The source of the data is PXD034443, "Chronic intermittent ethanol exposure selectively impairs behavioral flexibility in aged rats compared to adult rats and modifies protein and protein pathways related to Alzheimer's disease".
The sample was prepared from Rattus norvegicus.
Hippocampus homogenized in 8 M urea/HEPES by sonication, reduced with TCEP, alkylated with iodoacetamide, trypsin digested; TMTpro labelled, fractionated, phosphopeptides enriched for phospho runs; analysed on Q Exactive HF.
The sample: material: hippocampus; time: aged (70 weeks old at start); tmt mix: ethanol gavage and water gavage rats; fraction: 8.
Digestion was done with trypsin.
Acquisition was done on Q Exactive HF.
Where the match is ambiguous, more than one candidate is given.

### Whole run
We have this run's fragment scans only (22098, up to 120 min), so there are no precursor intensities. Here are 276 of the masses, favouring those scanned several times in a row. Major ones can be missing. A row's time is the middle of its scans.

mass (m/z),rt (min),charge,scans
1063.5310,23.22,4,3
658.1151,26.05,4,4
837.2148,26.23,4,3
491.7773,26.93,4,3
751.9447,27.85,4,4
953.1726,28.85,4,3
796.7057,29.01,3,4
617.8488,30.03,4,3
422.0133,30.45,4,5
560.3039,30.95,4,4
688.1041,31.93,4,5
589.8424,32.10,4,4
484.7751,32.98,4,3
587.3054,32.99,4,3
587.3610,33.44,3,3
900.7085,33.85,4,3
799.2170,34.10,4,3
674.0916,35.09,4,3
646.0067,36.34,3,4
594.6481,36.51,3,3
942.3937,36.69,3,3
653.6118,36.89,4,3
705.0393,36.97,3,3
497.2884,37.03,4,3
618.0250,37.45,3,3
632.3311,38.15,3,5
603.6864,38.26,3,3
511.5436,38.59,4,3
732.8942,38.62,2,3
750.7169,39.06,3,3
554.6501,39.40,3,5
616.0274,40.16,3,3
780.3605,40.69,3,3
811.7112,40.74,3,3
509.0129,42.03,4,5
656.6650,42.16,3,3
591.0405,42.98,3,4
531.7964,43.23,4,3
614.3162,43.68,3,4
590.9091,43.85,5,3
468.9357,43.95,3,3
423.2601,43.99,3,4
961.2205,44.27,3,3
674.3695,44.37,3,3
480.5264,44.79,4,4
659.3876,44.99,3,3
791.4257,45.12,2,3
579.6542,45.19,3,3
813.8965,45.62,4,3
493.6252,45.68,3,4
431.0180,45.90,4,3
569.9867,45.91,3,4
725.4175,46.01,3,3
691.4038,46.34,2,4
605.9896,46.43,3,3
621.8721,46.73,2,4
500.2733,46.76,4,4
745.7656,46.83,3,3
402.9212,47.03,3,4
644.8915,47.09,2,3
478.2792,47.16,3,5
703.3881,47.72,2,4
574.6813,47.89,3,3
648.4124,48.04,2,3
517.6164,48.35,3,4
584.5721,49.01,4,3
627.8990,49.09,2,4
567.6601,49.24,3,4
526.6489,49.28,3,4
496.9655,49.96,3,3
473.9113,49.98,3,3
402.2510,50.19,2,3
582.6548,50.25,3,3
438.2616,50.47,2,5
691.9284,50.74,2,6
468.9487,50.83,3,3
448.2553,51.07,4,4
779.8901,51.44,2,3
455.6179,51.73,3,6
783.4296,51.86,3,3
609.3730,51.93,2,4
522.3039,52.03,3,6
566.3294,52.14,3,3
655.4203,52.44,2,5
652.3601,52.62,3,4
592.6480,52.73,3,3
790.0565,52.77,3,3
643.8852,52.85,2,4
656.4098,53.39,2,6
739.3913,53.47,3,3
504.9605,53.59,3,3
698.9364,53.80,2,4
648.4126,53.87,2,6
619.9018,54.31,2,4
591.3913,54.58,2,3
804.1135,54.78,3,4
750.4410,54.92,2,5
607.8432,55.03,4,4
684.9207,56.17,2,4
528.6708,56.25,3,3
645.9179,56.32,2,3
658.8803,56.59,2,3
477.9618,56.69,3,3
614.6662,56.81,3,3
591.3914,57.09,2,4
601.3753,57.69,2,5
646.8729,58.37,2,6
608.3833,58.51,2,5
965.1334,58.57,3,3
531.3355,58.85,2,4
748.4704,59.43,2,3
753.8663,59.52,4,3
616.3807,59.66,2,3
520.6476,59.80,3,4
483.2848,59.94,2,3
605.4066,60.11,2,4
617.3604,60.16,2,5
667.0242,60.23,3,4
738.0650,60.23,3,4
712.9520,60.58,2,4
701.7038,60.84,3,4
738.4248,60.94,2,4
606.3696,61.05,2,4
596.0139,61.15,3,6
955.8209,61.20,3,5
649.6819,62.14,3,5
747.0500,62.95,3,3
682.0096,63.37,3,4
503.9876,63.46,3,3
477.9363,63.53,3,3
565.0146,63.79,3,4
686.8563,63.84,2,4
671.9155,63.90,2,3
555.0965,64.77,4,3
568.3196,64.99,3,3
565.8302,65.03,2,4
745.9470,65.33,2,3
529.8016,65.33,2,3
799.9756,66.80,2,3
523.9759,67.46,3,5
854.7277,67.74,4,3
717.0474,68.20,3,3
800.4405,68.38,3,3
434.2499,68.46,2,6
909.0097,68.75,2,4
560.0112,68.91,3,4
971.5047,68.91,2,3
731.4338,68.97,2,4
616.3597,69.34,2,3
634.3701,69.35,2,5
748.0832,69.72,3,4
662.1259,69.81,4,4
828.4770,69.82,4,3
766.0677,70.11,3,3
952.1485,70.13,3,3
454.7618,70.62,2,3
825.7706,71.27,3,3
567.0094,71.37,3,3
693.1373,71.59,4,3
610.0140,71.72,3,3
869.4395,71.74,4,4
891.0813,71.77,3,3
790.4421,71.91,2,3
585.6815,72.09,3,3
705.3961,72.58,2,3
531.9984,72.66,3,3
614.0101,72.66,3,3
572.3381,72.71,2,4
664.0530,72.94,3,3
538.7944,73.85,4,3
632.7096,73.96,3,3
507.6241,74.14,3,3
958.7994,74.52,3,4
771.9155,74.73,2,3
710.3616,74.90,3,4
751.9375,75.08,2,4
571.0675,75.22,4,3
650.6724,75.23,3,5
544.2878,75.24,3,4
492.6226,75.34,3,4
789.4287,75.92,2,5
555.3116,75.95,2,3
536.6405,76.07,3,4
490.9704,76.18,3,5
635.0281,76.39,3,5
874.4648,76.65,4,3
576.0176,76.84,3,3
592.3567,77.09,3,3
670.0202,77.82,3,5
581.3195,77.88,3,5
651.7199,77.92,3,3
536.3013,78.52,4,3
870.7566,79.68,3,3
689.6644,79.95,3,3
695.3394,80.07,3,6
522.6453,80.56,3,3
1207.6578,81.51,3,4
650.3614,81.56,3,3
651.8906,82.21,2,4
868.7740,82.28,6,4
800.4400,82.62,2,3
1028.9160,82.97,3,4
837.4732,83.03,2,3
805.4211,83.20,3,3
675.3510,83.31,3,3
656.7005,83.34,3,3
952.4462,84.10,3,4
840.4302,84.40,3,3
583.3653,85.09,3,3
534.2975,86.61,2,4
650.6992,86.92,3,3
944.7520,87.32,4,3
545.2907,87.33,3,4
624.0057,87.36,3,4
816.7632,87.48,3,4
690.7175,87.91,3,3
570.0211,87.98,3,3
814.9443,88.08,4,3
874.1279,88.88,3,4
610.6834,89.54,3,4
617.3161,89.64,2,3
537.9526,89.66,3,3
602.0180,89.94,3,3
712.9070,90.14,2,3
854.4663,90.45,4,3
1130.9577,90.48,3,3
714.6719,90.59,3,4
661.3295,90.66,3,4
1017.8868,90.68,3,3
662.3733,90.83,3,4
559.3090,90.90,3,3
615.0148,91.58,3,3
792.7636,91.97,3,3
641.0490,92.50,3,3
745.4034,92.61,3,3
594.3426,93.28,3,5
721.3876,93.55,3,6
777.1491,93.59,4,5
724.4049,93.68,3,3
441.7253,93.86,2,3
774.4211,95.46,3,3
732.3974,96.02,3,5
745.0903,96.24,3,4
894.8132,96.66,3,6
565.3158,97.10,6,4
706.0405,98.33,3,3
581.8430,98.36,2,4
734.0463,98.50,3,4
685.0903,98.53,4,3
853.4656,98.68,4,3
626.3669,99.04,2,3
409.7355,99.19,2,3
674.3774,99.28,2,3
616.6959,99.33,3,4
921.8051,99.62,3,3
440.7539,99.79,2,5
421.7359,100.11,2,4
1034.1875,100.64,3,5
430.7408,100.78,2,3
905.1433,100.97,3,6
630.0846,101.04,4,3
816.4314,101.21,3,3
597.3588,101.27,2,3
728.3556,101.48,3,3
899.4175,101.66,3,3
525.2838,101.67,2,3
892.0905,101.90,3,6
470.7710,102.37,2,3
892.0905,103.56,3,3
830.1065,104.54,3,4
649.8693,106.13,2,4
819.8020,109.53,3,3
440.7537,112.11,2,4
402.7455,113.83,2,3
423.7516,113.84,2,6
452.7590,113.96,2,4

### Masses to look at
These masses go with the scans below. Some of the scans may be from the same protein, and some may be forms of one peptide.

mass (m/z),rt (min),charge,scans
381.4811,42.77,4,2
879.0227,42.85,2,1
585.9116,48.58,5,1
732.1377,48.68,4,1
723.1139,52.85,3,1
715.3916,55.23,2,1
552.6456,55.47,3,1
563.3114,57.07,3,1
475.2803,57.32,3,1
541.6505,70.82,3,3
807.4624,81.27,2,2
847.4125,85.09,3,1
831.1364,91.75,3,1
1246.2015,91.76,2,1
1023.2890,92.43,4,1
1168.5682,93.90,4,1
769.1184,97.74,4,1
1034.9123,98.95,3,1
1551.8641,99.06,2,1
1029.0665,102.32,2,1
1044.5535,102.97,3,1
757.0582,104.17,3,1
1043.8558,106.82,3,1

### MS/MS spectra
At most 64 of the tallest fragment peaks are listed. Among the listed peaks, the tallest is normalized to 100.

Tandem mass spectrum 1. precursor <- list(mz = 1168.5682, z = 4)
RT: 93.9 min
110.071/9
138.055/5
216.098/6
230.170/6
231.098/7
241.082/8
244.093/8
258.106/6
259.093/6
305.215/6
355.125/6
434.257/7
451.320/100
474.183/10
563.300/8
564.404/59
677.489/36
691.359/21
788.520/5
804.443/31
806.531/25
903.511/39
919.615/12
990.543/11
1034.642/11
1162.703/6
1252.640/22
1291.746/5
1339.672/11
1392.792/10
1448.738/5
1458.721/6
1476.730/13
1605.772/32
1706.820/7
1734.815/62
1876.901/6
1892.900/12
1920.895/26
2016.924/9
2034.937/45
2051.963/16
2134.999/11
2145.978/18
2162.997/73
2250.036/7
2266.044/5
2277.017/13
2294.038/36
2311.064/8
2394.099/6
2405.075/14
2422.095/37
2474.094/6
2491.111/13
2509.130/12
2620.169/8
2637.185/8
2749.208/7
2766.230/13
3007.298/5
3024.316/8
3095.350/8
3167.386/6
Peak annotations:
| m/z | ion |
|---|---|
| 451.320 | y1 +K(tmtpro) |
| 564.404 | y2 +I |
| 677.489 | y3 +L |
| 806.531 | y4 +E |
| 919.615 | y5 +L |
| 1034.642 | y6 +D |
| 1162.703 | y7 +Q |
| 1291.746 | y8 +E |
| 1392.792 | y9 +T |
| 434.257 | b1 +(tmtpro)-E |
| 563.300 | b2 +E |
| 691.359 | b3 +Q |
| 804.443 | b4 +L |
| 903.511 | b5 +V |
| 990.543 | b6 +S |
| 1252.640 | b8 +FD |
| 1339.672 | b9 +S |
| 1476.730 | b10 +H |
| 1605.772 | b11 +E |
| 1734.815 | b12 +E |
| 1920.895 | b13 +W |
| 2034.937 | b14 +N |
| 2162.997 | b15 +Q |
| 2294.038 | b16 +M |
| 2422.095 | b17 +Q |
| 2509.130 | b18 +S |
| 2637.185 | b19 +Q |
| 2766.230 | b20 +E |
| 3024.316 | b22 +EE |
| 3095.350 | b23 +A |
| 788.520 | y4-18 |
| 1458.721 | b10-18 |
| 2016.924 | b14-18 |
| 2145.978 | b15-17 |
| 2277.017 | b16-17 |
| 2405.075 | b17-17 |
| 2491.111 | b18-18 |
| 2620.169 | b19-17 |
| 2749.208 | b20-17 |
| 3007.298 | b22-17 |
| 1448.738 | a10 |
| 1706.820 | a12 |
| 1892.900 | a13 |
| 2134.999 | a15 |
| 2266.044 | a16 |
| 2394.099 | a17 |
| 216.098 | int(QS) |
| 231.098 | int(TE) |
| 241.082 | int(EE-18) |
| 244.093 | int(QD) |
| 258.106 | int(EQ) |
| 259.093 | int(EE) |
| 474.183 | int(SQEE) |
| 110.071 | immonium H |
| 305.215 | whole tag |
Peptide candidates: {"(tmtpro)-EEQLVSFDSHEEWNQMQSQEEEAAITEQDLELIK(tmtpro)": "99%"}
Source protein: Syntaxin-12 (Stx12, G3V7P1)

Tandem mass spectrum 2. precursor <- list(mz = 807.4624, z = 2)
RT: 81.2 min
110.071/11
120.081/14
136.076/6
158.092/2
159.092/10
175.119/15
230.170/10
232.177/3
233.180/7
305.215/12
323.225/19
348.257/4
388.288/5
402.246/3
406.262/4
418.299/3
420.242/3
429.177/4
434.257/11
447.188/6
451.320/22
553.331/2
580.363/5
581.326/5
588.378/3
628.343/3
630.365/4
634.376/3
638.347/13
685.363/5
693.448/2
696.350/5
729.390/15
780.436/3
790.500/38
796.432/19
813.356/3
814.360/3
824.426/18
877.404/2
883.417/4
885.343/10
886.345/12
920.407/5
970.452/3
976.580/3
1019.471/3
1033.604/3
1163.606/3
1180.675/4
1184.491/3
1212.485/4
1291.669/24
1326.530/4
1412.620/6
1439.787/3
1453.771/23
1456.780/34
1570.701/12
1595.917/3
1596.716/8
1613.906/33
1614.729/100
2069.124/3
Peak annotations:
| m/z | ion |
|---|---|
| 451.320 | y1 +K(tmtpro) |
| 580.363 | y2 +E |
| 693.448 | y3 +L |
| 790.500 | y4 +P |
| 976.580 | y5 +W |
| 1033.604 | y6 +G |
| 1180.675 | y7 +F |
| 434.257 | b1 +(tmtpro)-E |
| 581.326 | b2 +F |
| 638.347 | b3 +G |
| 824.426 | b4 +W |
| 1163.606 | b7 +PLE |
| 406.262 | a1 |
| 553.331 | a2 |
| 796.432 | a4 |
| 120.081 | immonium F |
| 159.092 | immonium W |
| 305.215 | whole tag |
Peptide candidates: {"(tmtpro)-EFGWPLEK(tmtpro)": "99%"}
Source protein: protein-serine/threonine phosphatase (Ssh1, A0A8I6B0P9)

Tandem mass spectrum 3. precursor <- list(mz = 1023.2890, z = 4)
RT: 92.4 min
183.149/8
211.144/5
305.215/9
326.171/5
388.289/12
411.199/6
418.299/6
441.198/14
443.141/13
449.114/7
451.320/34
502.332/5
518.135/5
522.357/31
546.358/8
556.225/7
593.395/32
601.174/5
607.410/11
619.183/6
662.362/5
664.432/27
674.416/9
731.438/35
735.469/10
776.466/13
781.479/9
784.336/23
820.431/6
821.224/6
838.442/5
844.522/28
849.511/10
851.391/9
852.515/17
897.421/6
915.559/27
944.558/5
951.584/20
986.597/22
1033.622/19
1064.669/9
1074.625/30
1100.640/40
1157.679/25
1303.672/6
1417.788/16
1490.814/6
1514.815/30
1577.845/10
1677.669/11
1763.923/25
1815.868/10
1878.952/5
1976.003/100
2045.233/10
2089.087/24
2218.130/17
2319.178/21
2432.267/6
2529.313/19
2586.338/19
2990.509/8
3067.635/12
Peak annotations:
| m/z | ion |
|---|---|
| 451.320 | y1 +K(tmtpro) |
| 776.466 | y4 +PPM |
| 944.558 | y6 +PA |
| 1157.679 | y8 +GR |
| 1490.814 | y11 +FAD |
| 1577.845 | y12 +S |
| 1763.923 | y13 +W |
| 1878.952 | y14 +D |
| 1976.003 | y15 +P |
| 2089.087 | y16 +L |
| 2218.130 | y17 +E |
| 2319.178 | y18 +T |
| 2432.267 | y19 +L |
| 2529.313 | y20 +P |
| 2586.338 | y21 +G |
| 418.299 | b1 +(tmtpro)-L |
| 546.358 | b2 +Q |
| 674.416 | b3 +Q |
| 731.438 | b4 +G |
| 844.522 | b5 +L |
| 915.559 | b6 +A |
| 986.597 | b7 +A |
| 1100.640 | b8 +N |
| 2990.509 | b26 |
| 183.149 | int(PL-28) |
| 211.144 | int(PL) |
| 326.171 | int(LPD) |
| 305.215 | whole tag |
Peptide candidates: {"(tmtpro)-LQQGLAANPSGYGPLTELPDWSFADGRPAPPMK(tmtpro)": "99%"}
Source protein: Large ribosomal subunit protein mL52 (Mrpl52, B2RYV8)

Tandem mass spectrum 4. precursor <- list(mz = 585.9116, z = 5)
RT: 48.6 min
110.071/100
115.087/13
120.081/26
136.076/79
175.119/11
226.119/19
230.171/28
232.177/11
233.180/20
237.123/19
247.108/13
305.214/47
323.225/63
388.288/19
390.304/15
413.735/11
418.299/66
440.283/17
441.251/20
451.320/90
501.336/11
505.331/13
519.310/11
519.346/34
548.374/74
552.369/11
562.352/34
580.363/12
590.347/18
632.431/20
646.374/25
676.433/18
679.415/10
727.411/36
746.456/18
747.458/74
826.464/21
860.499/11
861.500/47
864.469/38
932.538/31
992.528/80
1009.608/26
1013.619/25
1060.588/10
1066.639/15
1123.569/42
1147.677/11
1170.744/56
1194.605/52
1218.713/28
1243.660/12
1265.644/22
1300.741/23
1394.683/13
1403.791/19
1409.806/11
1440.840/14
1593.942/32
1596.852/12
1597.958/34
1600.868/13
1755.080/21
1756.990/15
Peak annotations:
| m/z | ion |
|---|---|
| 451.320 | y1 +K(tmtpro) |
| 552.369 | y2 +T |
| 1147.677 | y8 |
| 1218.713 | y9 +A |
| 1403.791 | y11 +GQ |
| 727.411 | b3 +(tmtpro)-QFF |
| 864.469 | b4 +H |
| 992.528 | b5 +Q |
| 1123.569 | b6 +M |
| 1194.605 | b7 +A |
| 1265.644 | b8 +A |
| 1394.683 | b9 +E |
| 110.071 | immonium H |
| 120.081 | immonium F |
| 305.214 | whole tag |
Peptide candidates: {"(tmtpro)-QFFHQMAAEQGQAGRPAVDTK(tmtpro)": "99%"}
Source protein: Proline dehydrogenase (Prodh, F1MAR6)

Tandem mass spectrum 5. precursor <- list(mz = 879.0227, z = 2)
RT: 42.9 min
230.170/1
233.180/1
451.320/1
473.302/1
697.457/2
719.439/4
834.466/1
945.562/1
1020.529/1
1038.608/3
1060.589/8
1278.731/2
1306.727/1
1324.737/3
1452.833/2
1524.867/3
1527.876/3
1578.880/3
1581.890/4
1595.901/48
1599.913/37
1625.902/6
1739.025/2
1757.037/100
Peak annotations:
| m/z | ion |
|---|---|
| 451.320 | y1 +K(tmtpro) |
| 697.457 | y3 +FV |
| 834.466 | y4 +D(na) |
| 1020.529 | y6 +GE |
| 1060.589 | b4 |
| 1306.727 | b6 +FV |
| 1278.731 | a6 |
| 1757.037 | parent |
Peptide candidates: {"(tmtpro)-K(tmtpro)GEDFVK(tmtpro), carrying a sodium ion in place of a proton (+21.982 Da) at an undetermined site": "40%"}
Source protein: Malate dehydrogenase, mitochondrial (Mdh2, P04636), if the peptide is right

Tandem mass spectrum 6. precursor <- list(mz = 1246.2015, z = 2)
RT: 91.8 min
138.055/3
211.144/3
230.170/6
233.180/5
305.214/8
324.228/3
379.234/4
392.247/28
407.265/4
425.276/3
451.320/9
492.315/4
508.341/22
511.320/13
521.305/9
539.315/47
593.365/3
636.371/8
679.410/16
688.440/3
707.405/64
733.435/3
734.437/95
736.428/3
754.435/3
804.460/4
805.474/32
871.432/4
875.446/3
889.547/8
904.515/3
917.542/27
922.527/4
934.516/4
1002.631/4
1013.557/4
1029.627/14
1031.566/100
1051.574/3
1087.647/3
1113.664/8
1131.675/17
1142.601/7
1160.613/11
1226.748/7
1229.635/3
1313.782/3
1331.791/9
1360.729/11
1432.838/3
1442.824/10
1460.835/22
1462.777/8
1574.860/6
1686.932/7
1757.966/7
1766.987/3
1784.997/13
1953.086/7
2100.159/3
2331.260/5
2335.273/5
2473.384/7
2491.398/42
Peak annotations:
| m/z | ion |
|---|---|
| 451.320 | y1 +K(tmtpro) |
| 508.341 | y2 +G |
| 734.437 | y4 +PE |
| 805.474 | y5 +A |
| 934.516 | y6 +E |
| 1031.566 | y7 +P |
| 1160.613 | y8 +E |
| 1360.729 | y10 +LS |
| 1574.860 | y12 +LT |
| 1784.997 | y14 +PL |
| 1953.086 | y16 +PA |
| 2100.159 | y17 +F |
| 392.247 | b1 +(tmtpro)-S |
| 539.315 | b2 +F |
| 636.371 | b3 +P |
| 707.405 | b4 +A |
| 804.460 | b5 +P |
| 917.542 | b6 +L |
| 1131.675 | b8 +LT |
| 1331.791 | b10 +LS |
| 1460.835 | b11 +E |
| 1686.932 | b13 +PE |
| 1757.966 | b14 +A |
| 1013.557 | y7-18 |
| 1142.601 | y8-18 |
| 1229.635 | y9-18 |
| 1766.987 | y14-18 |
| 521.305 | b2-18 |
| 1113.664 | b8-18 |
| 1226.748 | b9-18 |
| 1313.782 | b10-18 |
| 1442.824 | b11-18 |
| 511.320 | a2 |
| 679.410 | a4 |
| 889.547 | a6 |
| 1432.838 | a11 |
| 2491.398 | parent |
| 211.144 | int(PL) |
| 324.228 | int(PLL) |
| 379.234 | int(PAPL) |
| 425.276 | int(PLLT) |
| 492.315 | int(PAPLL) |
| 593.365 | int(PAPLLT) |
| 305.214 | whole tag |
Peptide candidates: {"(tmtpro)-SFPAPLLTLSEPEAPEGK(tmtpro)": "99%"}
Source protein: Intercellular adhesion molecule 5 (Icam5, D4A435)

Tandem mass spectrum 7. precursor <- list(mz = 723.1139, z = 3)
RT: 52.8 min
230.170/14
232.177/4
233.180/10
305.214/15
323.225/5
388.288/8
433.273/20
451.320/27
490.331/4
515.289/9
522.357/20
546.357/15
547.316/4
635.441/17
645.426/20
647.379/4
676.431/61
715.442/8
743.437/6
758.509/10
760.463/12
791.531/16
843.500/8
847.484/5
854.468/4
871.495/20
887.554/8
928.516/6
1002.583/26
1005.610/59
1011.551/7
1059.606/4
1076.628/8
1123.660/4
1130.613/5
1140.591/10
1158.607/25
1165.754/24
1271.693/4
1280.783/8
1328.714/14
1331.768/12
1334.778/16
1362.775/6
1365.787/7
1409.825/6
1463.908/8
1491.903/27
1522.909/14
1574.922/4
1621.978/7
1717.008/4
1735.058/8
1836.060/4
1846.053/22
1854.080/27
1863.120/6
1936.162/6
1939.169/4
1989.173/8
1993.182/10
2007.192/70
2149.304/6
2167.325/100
Peak annotations:
| m/z | ion |
|---|---|
| 451.320 | y1 +K(tmtpro) |
| 676.431 | y3 +PQ |
| 1165.754 | y5 +GK(tmtpro) |
| 433.273 | b1 +(tmtpro)-Q |
| 546.357 | b2 +L |
| 645.426 | b3 +V |
| 758.509 | b4 +L |
| 887.554 | b5 +E |
| 305.214 | whole tag |
Peptide candidates: {"(tmtpro)-QLVLENGK(tmtpro)PQK(tmtpro) isolated at M+1": "80%"}

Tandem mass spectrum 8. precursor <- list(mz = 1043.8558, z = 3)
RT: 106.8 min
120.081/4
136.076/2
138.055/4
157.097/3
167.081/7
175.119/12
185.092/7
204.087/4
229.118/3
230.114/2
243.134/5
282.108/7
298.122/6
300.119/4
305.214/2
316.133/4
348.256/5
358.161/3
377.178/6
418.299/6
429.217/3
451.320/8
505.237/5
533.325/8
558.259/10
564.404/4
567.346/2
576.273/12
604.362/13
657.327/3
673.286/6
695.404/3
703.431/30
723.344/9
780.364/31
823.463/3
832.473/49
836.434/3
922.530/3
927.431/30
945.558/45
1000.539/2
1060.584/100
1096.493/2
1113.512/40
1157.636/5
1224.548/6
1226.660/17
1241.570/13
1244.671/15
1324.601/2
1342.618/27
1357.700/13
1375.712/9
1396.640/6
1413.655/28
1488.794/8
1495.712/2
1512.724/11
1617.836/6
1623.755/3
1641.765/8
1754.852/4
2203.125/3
Peak annotations:
| m/z | ion |
|---|---|
| 175.119 | y1 +R |
| 377.178 | y3 +SD |
| 505.237 | y4 +Q |
| 576.273 | y5 +A |
| 723.344 | y6 +F |
| 780.364 | y7 +G |
| 927.431 | y8 +F |
| 1113.512 | y9 +W |
| 1241.570 | y10 +Q |
| 1342.618 | y11 +T |
| 1413.655 | y12 +A |
| 1512.724 | y13 +V |
| 1641.765 | y14 +E |
| 1754.852 | y15 +L |
| 418.299 | b1 +(tmtpro)-I |
| 533.325 | b2 +D |
| 604.362 | b3 +A |
| 703.431 | b4 +V |
| 832.473 | b5 +E |
| 945.558 | b6 +I |
| 1060.584 | b7 +D |
| 1157.636 | b8 +P |
| 1244.671 | b9 +S |
| 1375.712 | b10 +M |
| 1488.794 | b11 +L |
| 1617.836 | b12 +E |
| 2203.125 | b17 |
| 558.259 | y5-18 |
| 1096.493 | y9-17 |
| 1224.548 | y10-17 |
| 1324.601 | y11-18 |
| 1396.640 | y12-17 |
| 1623.755 | y14-18 |
| 1226.660 | b9-18 |
| 1357.700 | b10-18 |
| 157.097 | int(PS-28) |
| 167.081 | int(PS-18) |
| 185.092 | int(PS) |
| 229.118 | int(VE) |
| 230.114 | int(TQ) |
| 243.134 | int(EI) |
| 282.108 | int(DPS-18) |
| 298.122 | int(PSM-18) |
| 300.119 | int(DPS) |
| 316.133 | int(PSM) |
| 358.161 | int(EID) |
| 429.217 | int(PSML) |
| 657.327 | int(PSMLEV) |
| 120.081 | immonium F |
| 305.214 | whole tag |
Peptide candidates: {"(tmtpro)-IDAVEIDPSMLEVATQWFGFAQSDR": "99%"}
Source protein: eEF1A lysine and N-terminal methyltransferase (Mettl13, A0A8I5ZV13)

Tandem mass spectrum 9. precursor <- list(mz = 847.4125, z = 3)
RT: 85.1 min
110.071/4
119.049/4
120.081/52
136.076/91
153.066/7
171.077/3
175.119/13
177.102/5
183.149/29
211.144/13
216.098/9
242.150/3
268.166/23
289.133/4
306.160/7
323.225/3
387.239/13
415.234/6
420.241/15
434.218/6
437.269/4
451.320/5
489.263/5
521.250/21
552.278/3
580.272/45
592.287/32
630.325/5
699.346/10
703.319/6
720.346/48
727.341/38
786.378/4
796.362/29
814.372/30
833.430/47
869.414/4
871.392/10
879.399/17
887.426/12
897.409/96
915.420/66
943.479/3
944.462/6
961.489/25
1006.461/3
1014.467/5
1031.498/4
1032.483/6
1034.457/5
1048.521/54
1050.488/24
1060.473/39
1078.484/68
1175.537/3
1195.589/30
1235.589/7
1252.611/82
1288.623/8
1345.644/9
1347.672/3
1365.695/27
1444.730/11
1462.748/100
Peak annotations:
| m/z | ion |
|---|---|
| 175.119 | y1 +R |
| 306.160 | y2 +M |
| 434.218 | y3 +Q |
| 521.250 | y4 +S |
| 592.287 | y5 +A |
| 720.346 | y6 +Q |
| 833.430 | y7 +L |
| 961.489 | y8 +Q |
| 1048.521 | y9 +S |
| 1195.589 | y10 +F |
| 1252.611 | y11 +G |
| 1365.695 | y12 +L |
| 1462.748 | y13 +P |
| 420.241 | b1 +(tmtpro)-D |
| 580.272 | b2 +C(cam) |
| 727.341 | b3 +F |
| 814.372 | b4 +S |
| 915.420 | b5 +T |
| 1078.484 | b6 +Y |
| 1175.537 | b7 +P |
| 1288.623 | b8 +L |
| 1345.644 | b9 +G |
| 289.133 | y2-17 |
| 703.319 | y6-17 |
| 943.479 | y8-18 |
| 944.462 | y8-17 |
| 1031.498 | y9-17 |
| 1235.589 | y11-17 |
| 1347.672 | y12-18 |
| 1444.730 | y13-18 |
| 796.362 | b4-18 |
| 897.409 | b5-18 |
| 1060.473 | b6-18 |
| 552.278 | a2 |
| 699.346 | a3 |
| 786.378 | a4 |
| 887.426 | a5 |
| 1050.488 | a6 |
| 183.149 | int(PL-28) |
| 211.144 | int(PL) |
| 216.098 | int(SQ) |
| 242.150 | int(QL) |
| 268.166 | int(PLG) |
| 415.234 | int(PLGF) |
| 630.325 | int(PLGFSQ) |
| 120.081 | immonium F |
| 136.076 | immonium Y |
Peptide candidates: {"(tmtpro)-DC(cam)FSTYPLGFSQLQASQMR": "99%"}
Source protein: LETM1 domain containing 1 (Letmd1, B0K026)

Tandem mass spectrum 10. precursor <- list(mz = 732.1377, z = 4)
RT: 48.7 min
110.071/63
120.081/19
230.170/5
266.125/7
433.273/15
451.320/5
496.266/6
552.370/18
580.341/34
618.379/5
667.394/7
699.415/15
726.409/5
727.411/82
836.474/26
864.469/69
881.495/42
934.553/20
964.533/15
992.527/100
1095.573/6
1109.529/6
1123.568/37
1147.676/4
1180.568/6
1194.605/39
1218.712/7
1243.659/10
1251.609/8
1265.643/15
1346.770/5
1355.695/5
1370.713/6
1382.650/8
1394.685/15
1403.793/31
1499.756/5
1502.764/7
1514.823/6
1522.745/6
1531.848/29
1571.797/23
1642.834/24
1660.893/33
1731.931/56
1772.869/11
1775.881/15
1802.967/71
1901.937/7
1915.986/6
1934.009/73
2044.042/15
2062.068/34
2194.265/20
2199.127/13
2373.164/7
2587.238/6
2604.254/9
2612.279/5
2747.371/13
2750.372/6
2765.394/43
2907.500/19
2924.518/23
The same neutral mass as scan 4, in a different charge state and at about the same time. Recurring here: that scan's b7, b8, b9, y1, y2, y8, y9 and y11.
Peak annotations:
| m/z | ion |
|---|---|
| 451.320 | y1 +K(tmtpro) |
| 552.370 | y2 +T |
| 667.394 | y3 +D |
| 934.553 | y6 +PAV |
| 1147.676 | y8 +GR |
| 1218.712 | y9 +A |
| 1346.770 | y10 +Q |
| 1403.793 | y11 +G |
| 1531.848 | y12 +Q |
| 1660.893 | y13 +E |
| 1731.931 | y14 +A |
| 1802.967 | y15 +A |
| 1934.009 | y16 +M |
| 2062.068 | y17 +Q |
| 2199.127 | y18 +H |
| 433.273 | b1 +(tmtpro)-Q |
| 580.341 | b2 +F |
| 727.411 | b3 +F |
| 864.469 | b4 +H |
| 992.527 | b5 +Q |
| 1123.568 | b6 +M |
| 1194.605 | b7 +A |
| 1265.643 | b8 +A |
| 1394.685 | b9 +E |
| 1522.745 | b10 +Q |
| 1514.823 | y12-17 |
| 1915.986 | y16-18 |
| 2044.042 | y17-18 |
| 699.415 | a3 |
| 836.474 | a4 |
| 964.533 | a5 |
| 1095.573 | a6 |
| 266.125 | int(HQ) |
| 110.071 | immonium H |
| 120.081 | immonium F |
Peptide candidates: {"(tmtpro)-QFFHQMAAEQGQAGRPAVDTK(tmtpro)": "99%"}
Source protein: Proline dehydrogenase (Prodh, F1MAR6)

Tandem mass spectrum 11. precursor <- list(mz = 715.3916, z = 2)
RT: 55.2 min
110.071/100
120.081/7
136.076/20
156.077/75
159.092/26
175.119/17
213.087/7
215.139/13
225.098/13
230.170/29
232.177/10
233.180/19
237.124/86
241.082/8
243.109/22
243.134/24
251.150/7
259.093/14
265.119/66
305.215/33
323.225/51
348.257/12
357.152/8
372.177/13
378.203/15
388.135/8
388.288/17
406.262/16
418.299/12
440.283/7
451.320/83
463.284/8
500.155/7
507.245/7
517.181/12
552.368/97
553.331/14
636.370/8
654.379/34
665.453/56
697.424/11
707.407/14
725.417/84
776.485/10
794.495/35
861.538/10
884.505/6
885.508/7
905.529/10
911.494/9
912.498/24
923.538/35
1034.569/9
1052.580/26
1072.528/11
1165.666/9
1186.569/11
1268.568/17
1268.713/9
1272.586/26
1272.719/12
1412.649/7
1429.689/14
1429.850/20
Peak annotations:
| m/z | ion |
|---|---|
| 451.320 | y1 +K(tmtpro) |
| 552.368 | y2 +T |
| 665.453 | y3 +L |
| 794.495 | y4 +E |
| 923.538 | y5 +E |
| 1052.580 | y6 +E |
| 1165.666 | y7 +L |
| 265.119 | b2 +TY |
| 378.203 | b3 +L |
| 507.245 | b4 +E |
| 776.485 | y4-18 |
| 905.529 | y5-18 |
| 1034.569 | y6-18 |
| 237.124 | a2 |
| 372.177 | int(LEE) |
| 388.135 | int(EEE) |
| 136.076 | immonium Y |
| 305.215 | whole tag |
Peptide candidates: {"TYLEEELTK(tmtpro)": "99%"}
Source protein: Inositol-trisphosphate 3-kinase A (Itpka, P17105) (or a close relative)

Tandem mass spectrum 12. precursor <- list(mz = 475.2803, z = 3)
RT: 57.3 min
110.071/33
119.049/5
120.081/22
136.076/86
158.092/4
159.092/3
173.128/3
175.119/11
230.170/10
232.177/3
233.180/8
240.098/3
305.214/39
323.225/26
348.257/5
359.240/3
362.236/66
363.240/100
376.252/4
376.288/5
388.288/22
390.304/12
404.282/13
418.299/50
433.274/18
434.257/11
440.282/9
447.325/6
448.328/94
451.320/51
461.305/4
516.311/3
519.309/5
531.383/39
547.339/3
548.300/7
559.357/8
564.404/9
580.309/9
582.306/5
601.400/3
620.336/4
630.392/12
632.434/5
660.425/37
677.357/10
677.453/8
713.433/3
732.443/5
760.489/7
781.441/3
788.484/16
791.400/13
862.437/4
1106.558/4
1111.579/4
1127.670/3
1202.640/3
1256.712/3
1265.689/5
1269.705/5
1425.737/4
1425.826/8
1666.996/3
Peak annotations:
| m/z | ion |
|---|---|
| 175.119 | y1 +R |
| 359.240 | y3 +LA |
| 559.357 | y5 +TV |
| 630.392 | y6 +A |
| 362.236 | b1 +(tmtpro)-G |
| 433.274 | b2 +A |
| 580.309 | b3 +M(ox) |
| 158.092 | y1-17 |
| 713.433 | y7-18 |
| 516.311 | b3-64 |
| 305.214 | whole tag |
Peptide candidates: {"(tmtpro)-GAM(ox)LTATVLAR": "90%"}
Source protein: Intercellular adhesion molecule 5 (Icam5, D4A435)

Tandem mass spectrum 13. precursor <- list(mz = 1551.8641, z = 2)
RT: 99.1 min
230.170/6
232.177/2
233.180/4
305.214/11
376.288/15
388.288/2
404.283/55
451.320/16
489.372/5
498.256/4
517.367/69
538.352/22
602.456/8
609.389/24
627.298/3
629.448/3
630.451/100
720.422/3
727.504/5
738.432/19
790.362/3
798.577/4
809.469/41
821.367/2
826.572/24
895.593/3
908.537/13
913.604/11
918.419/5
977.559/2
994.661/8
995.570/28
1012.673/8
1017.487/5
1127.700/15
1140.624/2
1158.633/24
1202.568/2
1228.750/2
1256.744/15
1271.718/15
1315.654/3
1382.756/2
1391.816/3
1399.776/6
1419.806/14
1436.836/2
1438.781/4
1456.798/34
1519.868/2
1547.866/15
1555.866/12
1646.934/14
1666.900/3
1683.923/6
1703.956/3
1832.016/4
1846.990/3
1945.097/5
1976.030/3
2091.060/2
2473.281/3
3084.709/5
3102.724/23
Peak annotations:
| m/z | ion |
|---|---|
| 451.320 | y1 +K(tmtpro) |
| 538.352 | y2 +S |
| 609.389 | y3 +A |
| 738.432 | y4 +E |
| 809.469 | y5 +A |
| 908.537 | y6 +V |
| 995.570 | y7 +S |
| 1158.633 | y8 +Y |
| 1271.718 | y9 +L |
| 1399.776 | y10 +Q |
| 1456.798 | y11 +G |
| 1555.866 | y12 +V |
| 1683.923 | y13 +Q |
| 1846.990 | y14 +Y |
| 1976.030 | y15 +E |
| 2091.060 | y16 +D |
| 2473.281 | y20 |
| 404.283 | b1 +(tmtpro)-V |
| 517.367 | b2 +I |
| 630.451 | b3 +L |
| 727.504 | b4 +P |
| 826.572 | b5 +V |
| 913.604 | b6 +S |
| 1012.673 | b7 +V |
| 1127.700 | b8 +D |
| 1256.744 | b9 +E |
| 1419.806 | b10 +Y |
| 1547.866 | b11 +Q |
| 1646.934 | b12 +V |
| 1703.956 | b13 +G |
| 1832.016 | b14 +Q |
| 1945.097 | b15 +L |
| 720.422 | y4-18 |
| 977.559 | y7-18 |
| 1140.624 | y8-18 |
| 1382.756 | y10-17 |
| 1438.781 | y11-18 |
| 1666.900 | y13-17 |
| 895.593 | b6-18 |
| 994.661 | b7-18 |
| 376.288 | a1 |
| 489.372 | a2 |
| 602.456 | a3 |
| 798.577 | a5 |
| 1228.750 | a9 |
| 1391.816 | a10 |
| 1519.868 | a11 |
| 3102.724 | parent |
| 498.256 | int(PVSVD) |
| 627.298 | int(PVSVDE) |
| 305.214 | whole tag |
Peptide candidates: {"(tmtpro)-VILPVSVDEYQVGQLYSVAEASK(tmtpro)": "99%"}
Source protein: Phosphatidylinositol transfer protein alpha isoform (Pitpna, P16446)

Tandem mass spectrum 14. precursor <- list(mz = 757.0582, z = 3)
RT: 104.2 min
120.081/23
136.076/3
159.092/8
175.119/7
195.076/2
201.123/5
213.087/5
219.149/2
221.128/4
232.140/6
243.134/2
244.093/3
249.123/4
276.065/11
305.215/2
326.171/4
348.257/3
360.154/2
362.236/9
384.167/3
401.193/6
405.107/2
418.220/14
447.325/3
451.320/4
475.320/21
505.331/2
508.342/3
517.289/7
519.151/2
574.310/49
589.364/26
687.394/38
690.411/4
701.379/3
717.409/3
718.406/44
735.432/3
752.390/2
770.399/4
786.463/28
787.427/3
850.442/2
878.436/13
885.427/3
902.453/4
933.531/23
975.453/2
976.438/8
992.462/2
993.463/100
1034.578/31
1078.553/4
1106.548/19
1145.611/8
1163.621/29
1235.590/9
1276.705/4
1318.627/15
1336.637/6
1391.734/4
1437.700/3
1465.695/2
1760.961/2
Peak annotations:
| m/z | ion |
|---|---|
| 175.119 | y1 +R |
| 232.140 | y2 +G |
| 418.220 | y3 +W |
| 517.289 | y4 +V |
| 574.310 | y5 +G |
| 687.394 | y6 +L |
| 786.463 | y7 +V |
| 933.531 | y8 +F |
| 1034.578 | y9 +T |
| 1163.621 | y10 +E |
| 1276.705 | y11 +I |
| 1391.734 | y12 +D |
| 362.236 | b1 +(tmtpro)-G |
| 475.320 | b2 +I |
| 589.364 | b3 +N |
| 718.406 | b4 +E |
| 878.436 | b5 +C(cam) |
| 993.463 | b6 +D |
| 1106.548 | b7 +I |
| 1235.590 | b8 +E |
| 1336.637 | b9 +T |
| 401.193 | y3-17 |
| 1145.611 | y10-18 |
| 701.379 | b4-17 |
| 975.453 | b6-18 |
| 976.438 | b6-17 |
| 1318.627 | b9-18 |
| 1465.695 | b10-18 |
| 447.325 | a2 |
| 690.411 | a4 |
| 850.442 | a5 |
| 1078.553 | a7 |
| 221.128 | int(TF-28) |
| 243.134 | int(IE) |
| 244.093 | int(NE) |
| 249.123 | int(TF) |
| 276.065 | int(C(cam)D) |
| 405.107 | int(EC(cam)D) |
| 519.151 | int(NEC(cam)D) |
| 120.081 | immonium F |
| 159.092 | immonium W |
| 305.215 | whole tag |
Peptide candidates: {"(tmtpro)-GINEC(cam)DIETFVLGVWGR": "99%"}
Source protein: Tubulointerstitial nephritis antigen-like (Tinagl1, Q9EQT5)

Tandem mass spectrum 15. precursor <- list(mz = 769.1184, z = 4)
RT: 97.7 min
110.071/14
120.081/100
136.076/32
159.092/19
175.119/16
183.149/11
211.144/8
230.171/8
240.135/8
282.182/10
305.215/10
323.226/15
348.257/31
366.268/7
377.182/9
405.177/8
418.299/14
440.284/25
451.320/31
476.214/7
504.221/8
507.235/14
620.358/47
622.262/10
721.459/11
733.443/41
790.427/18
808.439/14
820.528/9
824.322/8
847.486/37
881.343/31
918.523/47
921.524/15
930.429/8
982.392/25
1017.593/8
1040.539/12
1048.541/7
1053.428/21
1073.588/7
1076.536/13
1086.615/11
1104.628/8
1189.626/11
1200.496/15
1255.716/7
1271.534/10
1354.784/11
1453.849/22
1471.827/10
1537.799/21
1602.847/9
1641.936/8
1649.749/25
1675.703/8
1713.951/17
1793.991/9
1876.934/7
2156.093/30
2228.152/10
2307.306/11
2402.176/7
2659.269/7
Peak annotations:
| m/z | ion |
|---|---|
| 175.119 | y1 +R |
| 507.235 | y4 +ATC(cam) |
| 622.262 | y5 +D |
| 824.322 | y7 +SD |
| 881.343 | y8 +G |
| 982.392 | y9 +T |
| 1053.428 | y10 +A |
| 1200.496 | y11 +F |
| 1271.534 | y12 +A |
| 1675.703 | y16 |
| 418.299 | b1 +(tmtpro)-I |
| 620.358 | b3 +SD |
| 733.443 | b4 +I |
| 847.486 | b5 +N |
| 918.523 | b6 +A |
| 1017.593 | b7 +V |
| 1104.628 | b8 +S |
| 1086.615 | b8-18 |
| 377.182 | int(FATG) |
| 405.177 | int(PSGY) |
| 476.214 | int(PSGYA) |
| 120.081 | immonium F |
| 136.076 | immonium Y |
| 305.215 | whole tag |
Peptide candidates: {"(tmtpro)-ISDINAVSFFPSGYAFATGSDDATC(cam)R": "99%"}
Source protein: Guanine nucleotide-binding protein subunit beta-4 (Gnb4, O35353)

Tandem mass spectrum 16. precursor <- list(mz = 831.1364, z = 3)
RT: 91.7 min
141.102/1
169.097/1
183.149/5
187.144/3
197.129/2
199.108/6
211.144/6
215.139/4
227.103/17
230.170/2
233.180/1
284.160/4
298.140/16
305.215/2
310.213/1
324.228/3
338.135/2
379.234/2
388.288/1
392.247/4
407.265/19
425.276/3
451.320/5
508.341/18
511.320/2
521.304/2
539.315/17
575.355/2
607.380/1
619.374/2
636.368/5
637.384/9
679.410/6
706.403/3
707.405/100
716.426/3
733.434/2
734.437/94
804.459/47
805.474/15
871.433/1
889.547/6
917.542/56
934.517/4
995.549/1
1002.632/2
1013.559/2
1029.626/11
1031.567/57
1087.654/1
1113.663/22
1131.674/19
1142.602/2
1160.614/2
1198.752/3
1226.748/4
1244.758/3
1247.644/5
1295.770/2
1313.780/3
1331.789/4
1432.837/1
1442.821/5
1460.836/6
Same neutral mass as scan 6, in a different charge state and at about the same time. Shared peaks include scan 6's b11, y1, y2, y4, y5, y6, y7 and y8.
Peak annotations:
| m/z | ion |
|---|---|
| 451.320 | y1 +K(tmtpro) |
| 508.341 | y2 +G |
| 637.384 | y3 +E |
| 734.437 | y4 +P |
| 805.474 | y5 +A |
| 934.517 | y6 +E |
| 1031.567 | y7 +P |
| 1160.614 | y8 +E |
| 1247.644 | y9 +S |
| 392.247 | b1 +(tmtpro)-S |
| 539.315 | b2 +F |
| 636.368 | b3 +P |
| 707.405 | b4 +A |
| 804.459 | b5 +P |
| 917.542 | b6 +L |
| 1131.674 | b8 +LT |
| 1244.758 | b9 +L |
| 1331.789 | b10 +S |
| 1460.836 | b11 +E |
| 619.374 | y3-18 |
| 716.426 | y4-18 |
| 1013.559 | y7-18 |
| 1142.602 | y8-18 |
| 521.304 | b2-18 |
| 1113.663 | b8-18 |
| 1226.748 | b9-18 |
| 1313.780 | b10-18 |
| 1442.821 | b11-18 |
| 511.320 | a2 |
| 679.410 | a4 |
| 889.547 | a6 |
| 1432.837 | a11 |
| 141.102 | int(PA-28) |
| 169.097 | int(PA) |
| 183.149 | int(PL-28) |
| 187.144 | int(LT-28) |
| 197.129 | int(LT-18) |
| 199.108 | int(EP-28) |
| 211.144 | int(PL) |
| 215.139 | int(LT) |
| 227.103 | int(EP) |
| 298.140 | int(PEA) |
| 324.228 | int(PLL) |
| 379.234 | int(PAPL) |
| 425.276 | int(PLLT) |
| 305.215 | whole tag |
Peptide candidates: {"(tmtpro)-SFPAPLLTLSEPEAPEGK(tmtpro)": "99%"}
Source protein: Intercellular adhesion molecule 5 (Icam5, D4A435)

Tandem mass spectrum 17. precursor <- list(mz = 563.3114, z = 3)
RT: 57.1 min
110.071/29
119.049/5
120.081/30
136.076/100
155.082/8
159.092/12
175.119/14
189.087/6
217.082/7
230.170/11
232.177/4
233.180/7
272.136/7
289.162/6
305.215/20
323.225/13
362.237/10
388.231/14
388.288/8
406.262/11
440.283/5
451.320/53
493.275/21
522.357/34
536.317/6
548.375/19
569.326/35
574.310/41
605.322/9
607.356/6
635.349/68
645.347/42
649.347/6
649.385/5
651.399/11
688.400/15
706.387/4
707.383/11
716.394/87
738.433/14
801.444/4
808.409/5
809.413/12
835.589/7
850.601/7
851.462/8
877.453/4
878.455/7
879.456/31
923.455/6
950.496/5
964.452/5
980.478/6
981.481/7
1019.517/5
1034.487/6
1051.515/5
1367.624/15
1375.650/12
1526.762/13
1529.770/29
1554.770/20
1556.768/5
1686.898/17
Peak annotations:
| m/z | ion |
|---|---|
| 451.320 | y1 +K(tmtpro) |
| 522.357 | y2 +A |
| 651.399 | y3 +E |
| 738.433 | y4 +S |
| 406.262 | b1 +(tmtpro)-T |
| 569.326 | b2 +Y |
| 716.394 | b3 +F |
| 879.456 | b4 +Y |
| 950.496 | b5 +A |
| 1019.517 | b6-18 |
| 688.400 | a3 |
| 851.462 | a4 |
| 189.087 | int(SE-28) |
| 217.082 | int(SE) |
| 120.081 | immonium F |
| 136.076 | immonium Y |
| 305.215 | whole tag |
Peptide candidates: {"(tmtpro)-TYFYASEAK(tmtpro)": "99%"}
Source protein: Proline dehydrogenase (Prodh, F1MAR6)
Probable second peptide in the scan: (tmtpro)-GMAAAGNYAWVNR, charge 3, m/z 562.29; its peaks: y1 175.119, y2 289.162, y3 388.231, b2 493.275, y4 574.310, b4 635.349, y5 645.347, b5 706.387, y6 808.409, b7 877.453

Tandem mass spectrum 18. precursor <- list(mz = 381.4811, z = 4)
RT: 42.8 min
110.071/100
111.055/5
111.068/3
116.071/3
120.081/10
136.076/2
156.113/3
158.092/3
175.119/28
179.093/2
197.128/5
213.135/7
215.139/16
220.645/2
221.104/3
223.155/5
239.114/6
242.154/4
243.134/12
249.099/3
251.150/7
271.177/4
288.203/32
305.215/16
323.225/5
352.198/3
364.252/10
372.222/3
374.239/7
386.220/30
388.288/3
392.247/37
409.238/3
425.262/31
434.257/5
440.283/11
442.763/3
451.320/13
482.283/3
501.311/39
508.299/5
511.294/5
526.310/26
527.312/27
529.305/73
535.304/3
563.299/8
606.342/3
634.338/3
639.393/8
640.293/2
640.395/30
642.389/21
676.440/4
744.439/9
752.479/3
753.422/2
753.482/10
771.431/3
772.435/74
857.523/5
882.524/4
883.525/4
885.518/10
Peak annotations:
| m/z | ion |
|---|---|
| 175.119 | y1 +R |
| 288.203 | y2 +L |
| 425.262 | y3 +H |
| 213.135 | y3(2+) |
| 526.310 | y4 +T |
| 639.393 | y5 +I |
| 752.479 | y6 +I |
| 392.247 | b1 +(tmtpro)-S |
| 529.305 | b2 +H |
| 642.389 | b3 +L |
| 771.431 | b4 +E |
| 386.220 | b4(2+) |
| 442.763 | b5(2+) +I |
| 158.092 | y1-17 |
| 271.177 | y2-17 |
| 508.299 | y4-18 |
| 511.294 | b2-18 |
| 753.422 | b4-18 |
| 364.252 | a1 |
| 501.311 | a2 |
| 197.128 | int(IT-18) |
| 215.139 | int(IT) |
| 221.104 | int(TH-18) |
| 223.155 | int(HL-28) |
| 239.114 | int(TH) |
| 243.134 | int(LE) |
| 251.150 | int(HL) |
| 352.198 | int(ITH) |
| 110.071 | immonium H |
| 305.215 | whole tag |
Peptide candidates: {"(tmtpro)-SHLEIITHLR": "99%"}
Source protein: LETM1 domain containing 1 (Letmd1, B0K026)

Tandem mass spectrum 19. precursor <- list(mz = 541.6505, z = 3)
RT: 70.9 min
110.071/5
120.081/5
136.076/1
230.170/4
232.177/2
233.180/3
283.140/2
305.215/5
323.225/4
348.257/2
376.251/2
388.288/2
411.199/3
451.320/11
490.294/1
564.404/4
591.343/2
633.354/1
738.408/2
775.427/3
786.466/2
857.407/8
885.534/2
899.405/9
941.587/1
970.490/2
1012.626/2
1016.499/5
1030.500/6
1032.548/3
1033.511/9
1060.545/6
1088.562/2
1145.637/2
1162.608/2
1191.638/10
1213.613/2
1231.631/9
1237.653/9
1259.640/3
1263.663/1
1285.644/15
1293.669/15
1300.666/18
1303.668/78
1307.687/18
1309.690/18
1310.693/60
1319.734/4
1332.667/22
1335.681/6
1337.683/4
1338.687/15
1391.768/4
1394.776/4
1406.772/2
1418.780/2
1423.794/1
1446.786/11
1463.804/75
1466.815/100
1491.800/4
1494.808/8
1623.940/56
Peak annotations:
| m/z | ion |
|---|---|
| 451.320 | y1 +K(tmtpro) |
| 564.404 | y2 +L |
| 786.466 | y4 +AE(na) |
| 885.534 | y5 +V |
| 376.251 | b1 +(tmtpro)-A |
| 490.294 | b2 +N |
| 591.343 | b3 +T |
| 738.408 | b4 +F |
| 348.257 | a1 |
| 120.081 | immonium F |
| 305.215 | whole tag |
Peptide candidates: {"(tmtpro)-ANTFVAELK(tmtpro) with a sodium ion in place of a proton (+21.982 Da); the site is not settled": "40%"}
Source protein: Malate dehydrogenase, mitochondrial (Mdh2, P04636), if the peptide is right

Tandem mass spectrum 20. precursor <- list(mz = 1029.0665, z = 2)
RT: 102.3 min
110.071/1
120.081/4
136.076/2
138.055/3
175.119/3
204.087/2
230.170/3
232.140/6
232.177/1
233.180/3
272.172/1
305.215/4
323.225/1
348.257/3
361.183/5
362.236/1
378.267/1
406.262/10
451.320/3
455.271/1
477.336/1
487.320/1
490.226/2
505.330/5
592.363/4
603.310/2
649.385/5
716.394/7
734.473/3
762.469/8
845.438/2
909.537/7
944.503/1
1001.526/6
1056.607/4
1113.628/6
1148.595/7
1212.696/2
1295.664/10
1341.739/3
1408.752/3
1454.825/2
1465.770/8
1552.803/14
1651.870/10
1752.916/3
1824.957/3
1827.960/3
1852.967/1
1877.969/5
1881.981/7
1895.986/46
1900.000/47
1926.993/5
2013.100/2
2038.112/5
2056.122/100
Peak annotations:
| m/z | ion |
|---|---|
| 175.119 | y1 +R |
| 232.140 | y2 +G |
| 361.183 | y3 +E |
| 490.226 | y4 +E |
| 603.310 | y5 +L |
| 716.394 | y6 +L |
| 845.438 | y7 +E |
| 944.503 | y8 +V |
| 1001.526 | y9 +G |
| 1148.595 | y10 +F |
| 1295.664 | y11 +F |
| 1408.752 | y12 +I |
| 1465.770 | y13 +G |
| 1552.803 | y14 +S |
| 1651.870 | y15 +V |
| 406.262 | b1 +(tmtpro)-T |
| 505.330 | b2 +V |
| 592.363 | b3 +S |
| 649.385 | b4 +G |
| 762.469 | b5 +I |
| 909.537 | b6 +F |
| 1056.607 | b7 +F |
| 1113.628 | b8 +G |
| 1212.696 | b9 +V |
| 1341.739 | b10 +E |
| 1454.825 | b11 +L |
| 487.320 | b2-18 |
| 378.267 | a1 |
| 477.336 | a2 |
| 734.473 | a5 |
| 120.081 | immonium F |
| 305.215 | whole tag |
Peptide candidates: {"(tmtpro)-TVSGIFFGVELLEEGR": "99%"}
Source protein: Ubiquitin carboxyl-terminal hydrolase CYLD (Cyld, Q66H62)

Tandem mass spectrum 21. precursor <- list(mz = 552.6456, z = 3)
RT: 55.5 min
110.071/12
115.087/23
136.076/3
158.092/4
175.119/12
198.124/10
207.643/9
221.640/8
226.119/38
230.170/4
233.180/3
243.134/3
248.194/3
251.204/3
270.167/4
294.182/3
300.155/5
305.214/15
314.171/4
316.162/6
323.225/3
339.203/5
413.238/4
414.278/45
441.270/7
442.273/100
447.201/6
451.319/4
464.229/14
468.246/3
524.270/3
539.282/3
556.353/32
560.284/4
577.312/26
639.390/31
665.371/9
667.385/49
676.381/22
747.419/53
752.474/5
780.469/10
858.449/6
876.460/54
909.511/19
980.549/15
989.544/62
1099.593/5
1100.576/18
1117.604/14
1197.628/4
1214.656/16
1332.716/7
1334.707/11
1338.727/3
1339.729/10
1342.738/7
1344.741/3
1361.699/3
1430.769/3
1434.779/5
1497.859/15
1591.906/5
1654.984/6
Peak annotations:
| m/z | ion |
|---|---|
| 175.119 | y1 +R |
| 464.229 | y4 +MGT |
| 577.312 | y5 +L |
| 676.381 | y6 +V |
| 747.419 | y7 +A |
| 876.460 | y8 +E |
| 989.544 | y9 +L |
| 1117.604 | y10 +Q |
| 1214.656 | y11 +P |
| 442.273 | b1 +(tmtpro)-H |
| 221.640 | b1(2+) |
| 270.167 | b2(2+) +P |
| 667.385 | b3 +Q |
| 780.469 | b4 +L |
| 909.511 | b5 +E |
| 980.549 | b6 +A |
| 158.092 | y1-17 |
| 316.162 | y3-17 |
| 447.201 | y4-17 |
| 560.284 | y5-17 |
| 858.449 | y8-18 |
| 1099.593 | y10-18 |
| 1100.576 | y10-17 |
| 1197.628 | y11-17 |
| 414.278 | a1 |
| 639.390 | a3 |
| 752.474 | a4 |
| 198.124 | int(PQ-28) |
| 226.119 | int(PQ) |
| 243.134 | int(LE) |
| 300.155 | int(EAV) |
| 314.171 | int(LEA) |
| 339.203 | int(PQL) |
| 413.238 | int(LEAV) |
| 468.246 | int(PQLE) |
| 539.282 | int(PQLEA) |
| 110.071 | immonium H |
| 305.214 | whole tag |
Peptide candidates: {"(tmtpro)-HPQLEAVLMGTR": "99%"}
Source protein: FAD synthase (rCG_62600, A6J6F7)

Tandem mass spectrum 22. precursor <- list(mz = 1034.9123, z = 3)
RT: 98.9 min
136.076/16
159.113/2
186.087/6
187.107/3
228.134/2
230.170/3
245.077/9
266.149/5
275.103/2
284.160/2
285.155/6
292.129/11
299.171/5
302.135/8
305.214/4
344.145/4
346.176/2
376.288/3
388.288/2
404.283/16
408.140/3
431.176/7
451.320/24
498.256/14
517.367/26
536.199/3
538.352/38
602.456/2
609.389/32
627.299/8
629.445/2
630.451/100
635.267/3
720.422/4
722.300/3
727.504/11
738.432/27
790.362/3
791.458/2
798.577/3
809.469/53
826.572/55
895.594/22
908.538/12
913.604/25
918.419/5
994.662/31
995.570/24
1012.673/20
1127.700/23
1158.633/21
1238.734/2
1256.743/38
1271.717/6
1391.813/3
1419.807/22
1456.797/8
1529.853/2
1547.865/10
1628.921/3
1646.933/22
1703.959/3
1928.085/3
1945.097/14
The same neutral mass as scan 13, at another charge and at about the same time. Shared peaks include scan 13's y3, y4, y5, y6, y7, y8, y9 and y11.
Peak annotations:
| m/z | ion |
|---|---|
| 451.320 | y1 +K(tmtpro) |
| 538.352 | y2 +S |
| 609.389 | y3 +A |
| 738.432 | y4 +E |
| 809.469 | y5 +A |
| 908.538 | y6 +V |
| 995.570 | y7 +S |
| 1158.633 | y8 +Y |
| 1271.717 | y9 +L |
| 1456.797 | y11 +GQ |
| 404.283 | b1 +(tmtpro)-V |
| 517.367 | b2 +I |
| 630.451 | b3 +L |
| 727.504 | b4 +P |
| 826.572 | b5 +V |
| 913.604 | b6 +S |
| 1012.673 | b7 +V |
| 1127.700 | b8 +D |
| 1256.743 | b9 +E |
| 1419.807 | b10 +Y |
| 1547.865 | b11 +Q |
| 1646.933 | b12 +V |
| 1703.959 | b13 +G |
| 1945.097 | b15 +QL |
| 720.422 | y4-18 |
| 791.458 | y5-18 |
| 895.594 | b6-18 |
| 994.662 | b7-18 |
| 1238.734 | b9-18 |
| 1529.853 | b11-18 |
| 1628.921 | b12-18 |
| 1928.085 | b15-17 |
| 376.288 | a1 |
| 602.456 | a3 |
| 798.577 | a5 |
| 1391.813 | a10 |
| 159.113 | int(VS-28) |
| 186.087 | int(GQ) |
| 187.107 | int(VS) |
| 228.134 | int(QV) |
| 245.077 | int(DE) |
| 266.149 | int(PVS-18) |
| 284.160 | int(PVS) |
| 285.155 | int(QVG) |
| 292.129 | int(YQ) |
| 299.171 | int(GQL) |
| 302.135 | int(SVD) |
| 344.145 | int(VDE) |
| 408.140 | int(DEY) |
| 431.176 | int(SVDE) |
| 498.256 | int(PVSVD) |
| 536.199 | int(DEYQ) |
| 627.299 | int(PVSVDE) |
| 136.076 | immonium Y |
| 305.214 | whole tag |
Peptide candidates: {"(tmtpro)-VILPVSVDEYQVGQLYSVAEASK(tmtpro)": "99%"}
Source protein: Phosphatidylinositol transfer protein alpha isoform (Pitpna, P16446)

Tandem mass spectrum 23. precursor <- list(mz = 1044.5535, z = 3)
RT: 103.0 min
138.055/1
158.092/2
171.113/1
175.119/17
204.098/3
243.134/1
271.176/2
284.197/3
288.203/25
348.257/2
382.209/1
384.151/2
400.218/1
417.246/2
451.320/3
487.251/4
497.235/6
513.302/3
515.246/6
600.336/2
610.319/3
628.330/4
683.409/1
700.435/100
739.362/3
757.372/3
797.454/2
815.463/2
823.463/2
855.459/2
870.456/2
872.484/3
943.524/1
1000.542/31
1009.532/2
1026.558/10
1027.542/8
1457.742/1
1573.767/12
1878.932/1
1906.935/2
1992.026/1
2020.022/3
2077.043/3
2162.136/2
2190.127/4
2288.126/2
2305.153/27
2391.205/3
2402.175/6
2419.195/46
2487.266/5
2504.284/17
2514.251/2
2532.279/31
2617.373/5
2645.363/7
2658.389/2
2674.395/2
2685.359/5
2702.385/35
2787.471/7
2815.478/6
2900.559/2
Peak annotations:
| m/z | ion |
|---|---|
| 204.098 | y2 +AN |
| 1573.767 | b10 |
| 1906.935 | b13 +GYL |
| 2020.022 | b14 +L |
| 2077.043 | b15 +G |
| 2190.127 | b16 +L |
| 2305.153 | b17 +D |
| 2419.195 | b18 +N |
| 2532.279 | b19 +L |
| 2645.363 | b20 +I |
| 2702.385 | b21 +G |
| 2815.478 | b22 +I |
| 271.176 | b2-17(2+) |
| 2288.126 | b17-17 |
| 2402.175 | b18-17 |
| 2514.251 | b19-18 |
| 2685.359 | b21-17 |
| 1878.932 | a13 |
| 1992.026 | a14 |
| 2162.136 | a16 |
| 2391.205 | a18 |
| 2504.284 | a19 |
| 2617.373 | a20 |
| 2674.395 | a21 |
| 2787.471 | a22 |
| 284.197 | int(LLG) |
Peptide candidates: {"(tmtpro)-RPWEEGNREDGYLLGLDNLIGILAN": "99%"}
Source protein: Inositol-trisphosphate 3-kinase A (Itpka, P17105)

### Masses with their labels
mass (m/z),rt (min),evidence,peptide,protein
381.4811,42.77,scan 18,(tmtpro)-SHLEIITHLR,Letmd1
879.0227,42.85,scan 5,(tmtpro)-K(tmtpro)GEDFVK(tmtpro) with a sodium ion in place of a proton (+21.982 Da); the site is not settled (only a guess),"Mdh2, if the peptide is right"
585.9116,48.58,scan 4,(tmtpro)-QFFHQMAAEQGQAGRPAVDTK(tmtpro),Prodh
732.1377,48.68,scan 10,(tmtpro)-QFFHQMAAEQGQAGRPAVDTK(tmtpro),Prodh
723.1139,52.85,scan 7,(tmtpro)-QLVLENGK(tmtpro)PQK(tmtpro) isolated at M+1 (uncertain),-
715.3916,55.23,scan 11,TYLEEELTK(tmtpro),Itpka (or a close relative)
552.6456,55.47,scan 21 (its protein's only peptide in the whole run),(tmtpro)-HPQLEAVLMGTR,FAD synthase (A6J6F7) (rests on one peptide)
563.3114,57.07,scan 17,(tmtpro)-TYFYASEAK(tmtpro),Prodh
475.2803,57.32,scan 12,(tmtpro)-GAM(ox)LTATVLAR,Icam5
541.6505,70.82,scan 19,(tmtpro)-ANTFVAELK(tmtpro) with a sodium ion in place of a proton (+21.982 Da) (unlocalised) (only a guess),"Mdh2, if the peptide is right"
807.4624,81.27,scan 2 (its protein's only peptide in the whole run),(tmtpro)-EFGWPLEK(tmtpro),Ssh1 (rests on one peptide)
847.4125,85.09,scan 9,(tmtpro)-DC(cam)FSTYPLGFSQLQASQMR,Letmd1
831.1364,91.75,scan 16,(tmtpro)-SFPAPLLTLSEPEAPEGK(tmtpro),Icam5
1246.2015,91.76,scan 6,(tmtpro)-SFPAPLLTLSEPEAPEGK(tmtpro),Icam5
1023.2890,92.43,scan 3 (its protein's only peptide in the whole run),(tmtpro)-LQQGLAANPSGYGPLTELPDWSFADGRPAPPMK(tmtpro),Mrpl52 (rests on one peptide)
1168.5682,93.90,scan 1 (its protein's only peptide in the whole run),(tmtpro)-EEQLVSFDSHEEWNQMQSQEEEAAITEQDLELIK(tmtpro),Stx12 (rests on one peptide)
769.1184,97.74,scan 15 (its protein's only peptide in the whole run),(tmtpro)-ISDINAVSFFPSGYAFATGSDDATC(cam)R,Gnb4 (rests on one peptide)
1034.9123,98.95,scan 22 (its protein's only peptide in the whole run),(tmtpro)-VILPVSVDEYQVGQLYSVAEASK(tmtpro),Pitpna (rests on one peptide)
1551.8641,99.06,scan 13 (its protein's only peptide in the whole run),(tmtpro)-VILPVSVDEYQVGQLYSVAEASK(tmtpro),Pitpna (rests on one peptide)
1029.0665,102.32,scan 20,(tmtpro)-TVSGIFFGVELLEEGR,Cyld
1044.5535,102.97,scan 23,(tmtpro)-RPWEEGNREDGYLLGLDNLIGILAN,Itpka
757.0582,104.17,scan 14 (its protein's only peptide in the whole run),(tmtpro)-GINEC(cam)DIETFVLGVWGR,Tinagl1 (rests on one peptide)
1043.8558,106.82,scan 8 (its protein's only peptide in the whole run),(tmtpro)-IDAVEIDPSMLEVATQWFGFAQSDR,Mettl13 (rests on one peptide)

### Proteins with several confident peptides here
- Scans 4, 10 and 17: 2 peptides of Proline dehydrogenase (Prodh, F1MAR6). These scans cover residues 225-233 and 282-302 of its 626 residues.
- Scans 6, 12 and 16: 2 peptides of Intercellular adhesion molecule 5 (Icam5, D4A435). These scans cover residues 178-188 and 321-338 of its 917 residues.
- Scans 9 and 18: 2 peptides of LETM1 domain containing 1 (Letmd1, B0K026). These scans cover residues 190-199 and 237-255 of its 371 residues.
- Scans 11 and 23: 2 peptides of Inositol-trisphosphate 3-kinase A (Itpka, P17105). These scans cover residues 267-275 and 431-455 of its 459 residues. 1 of the peptides could also come from a close relative.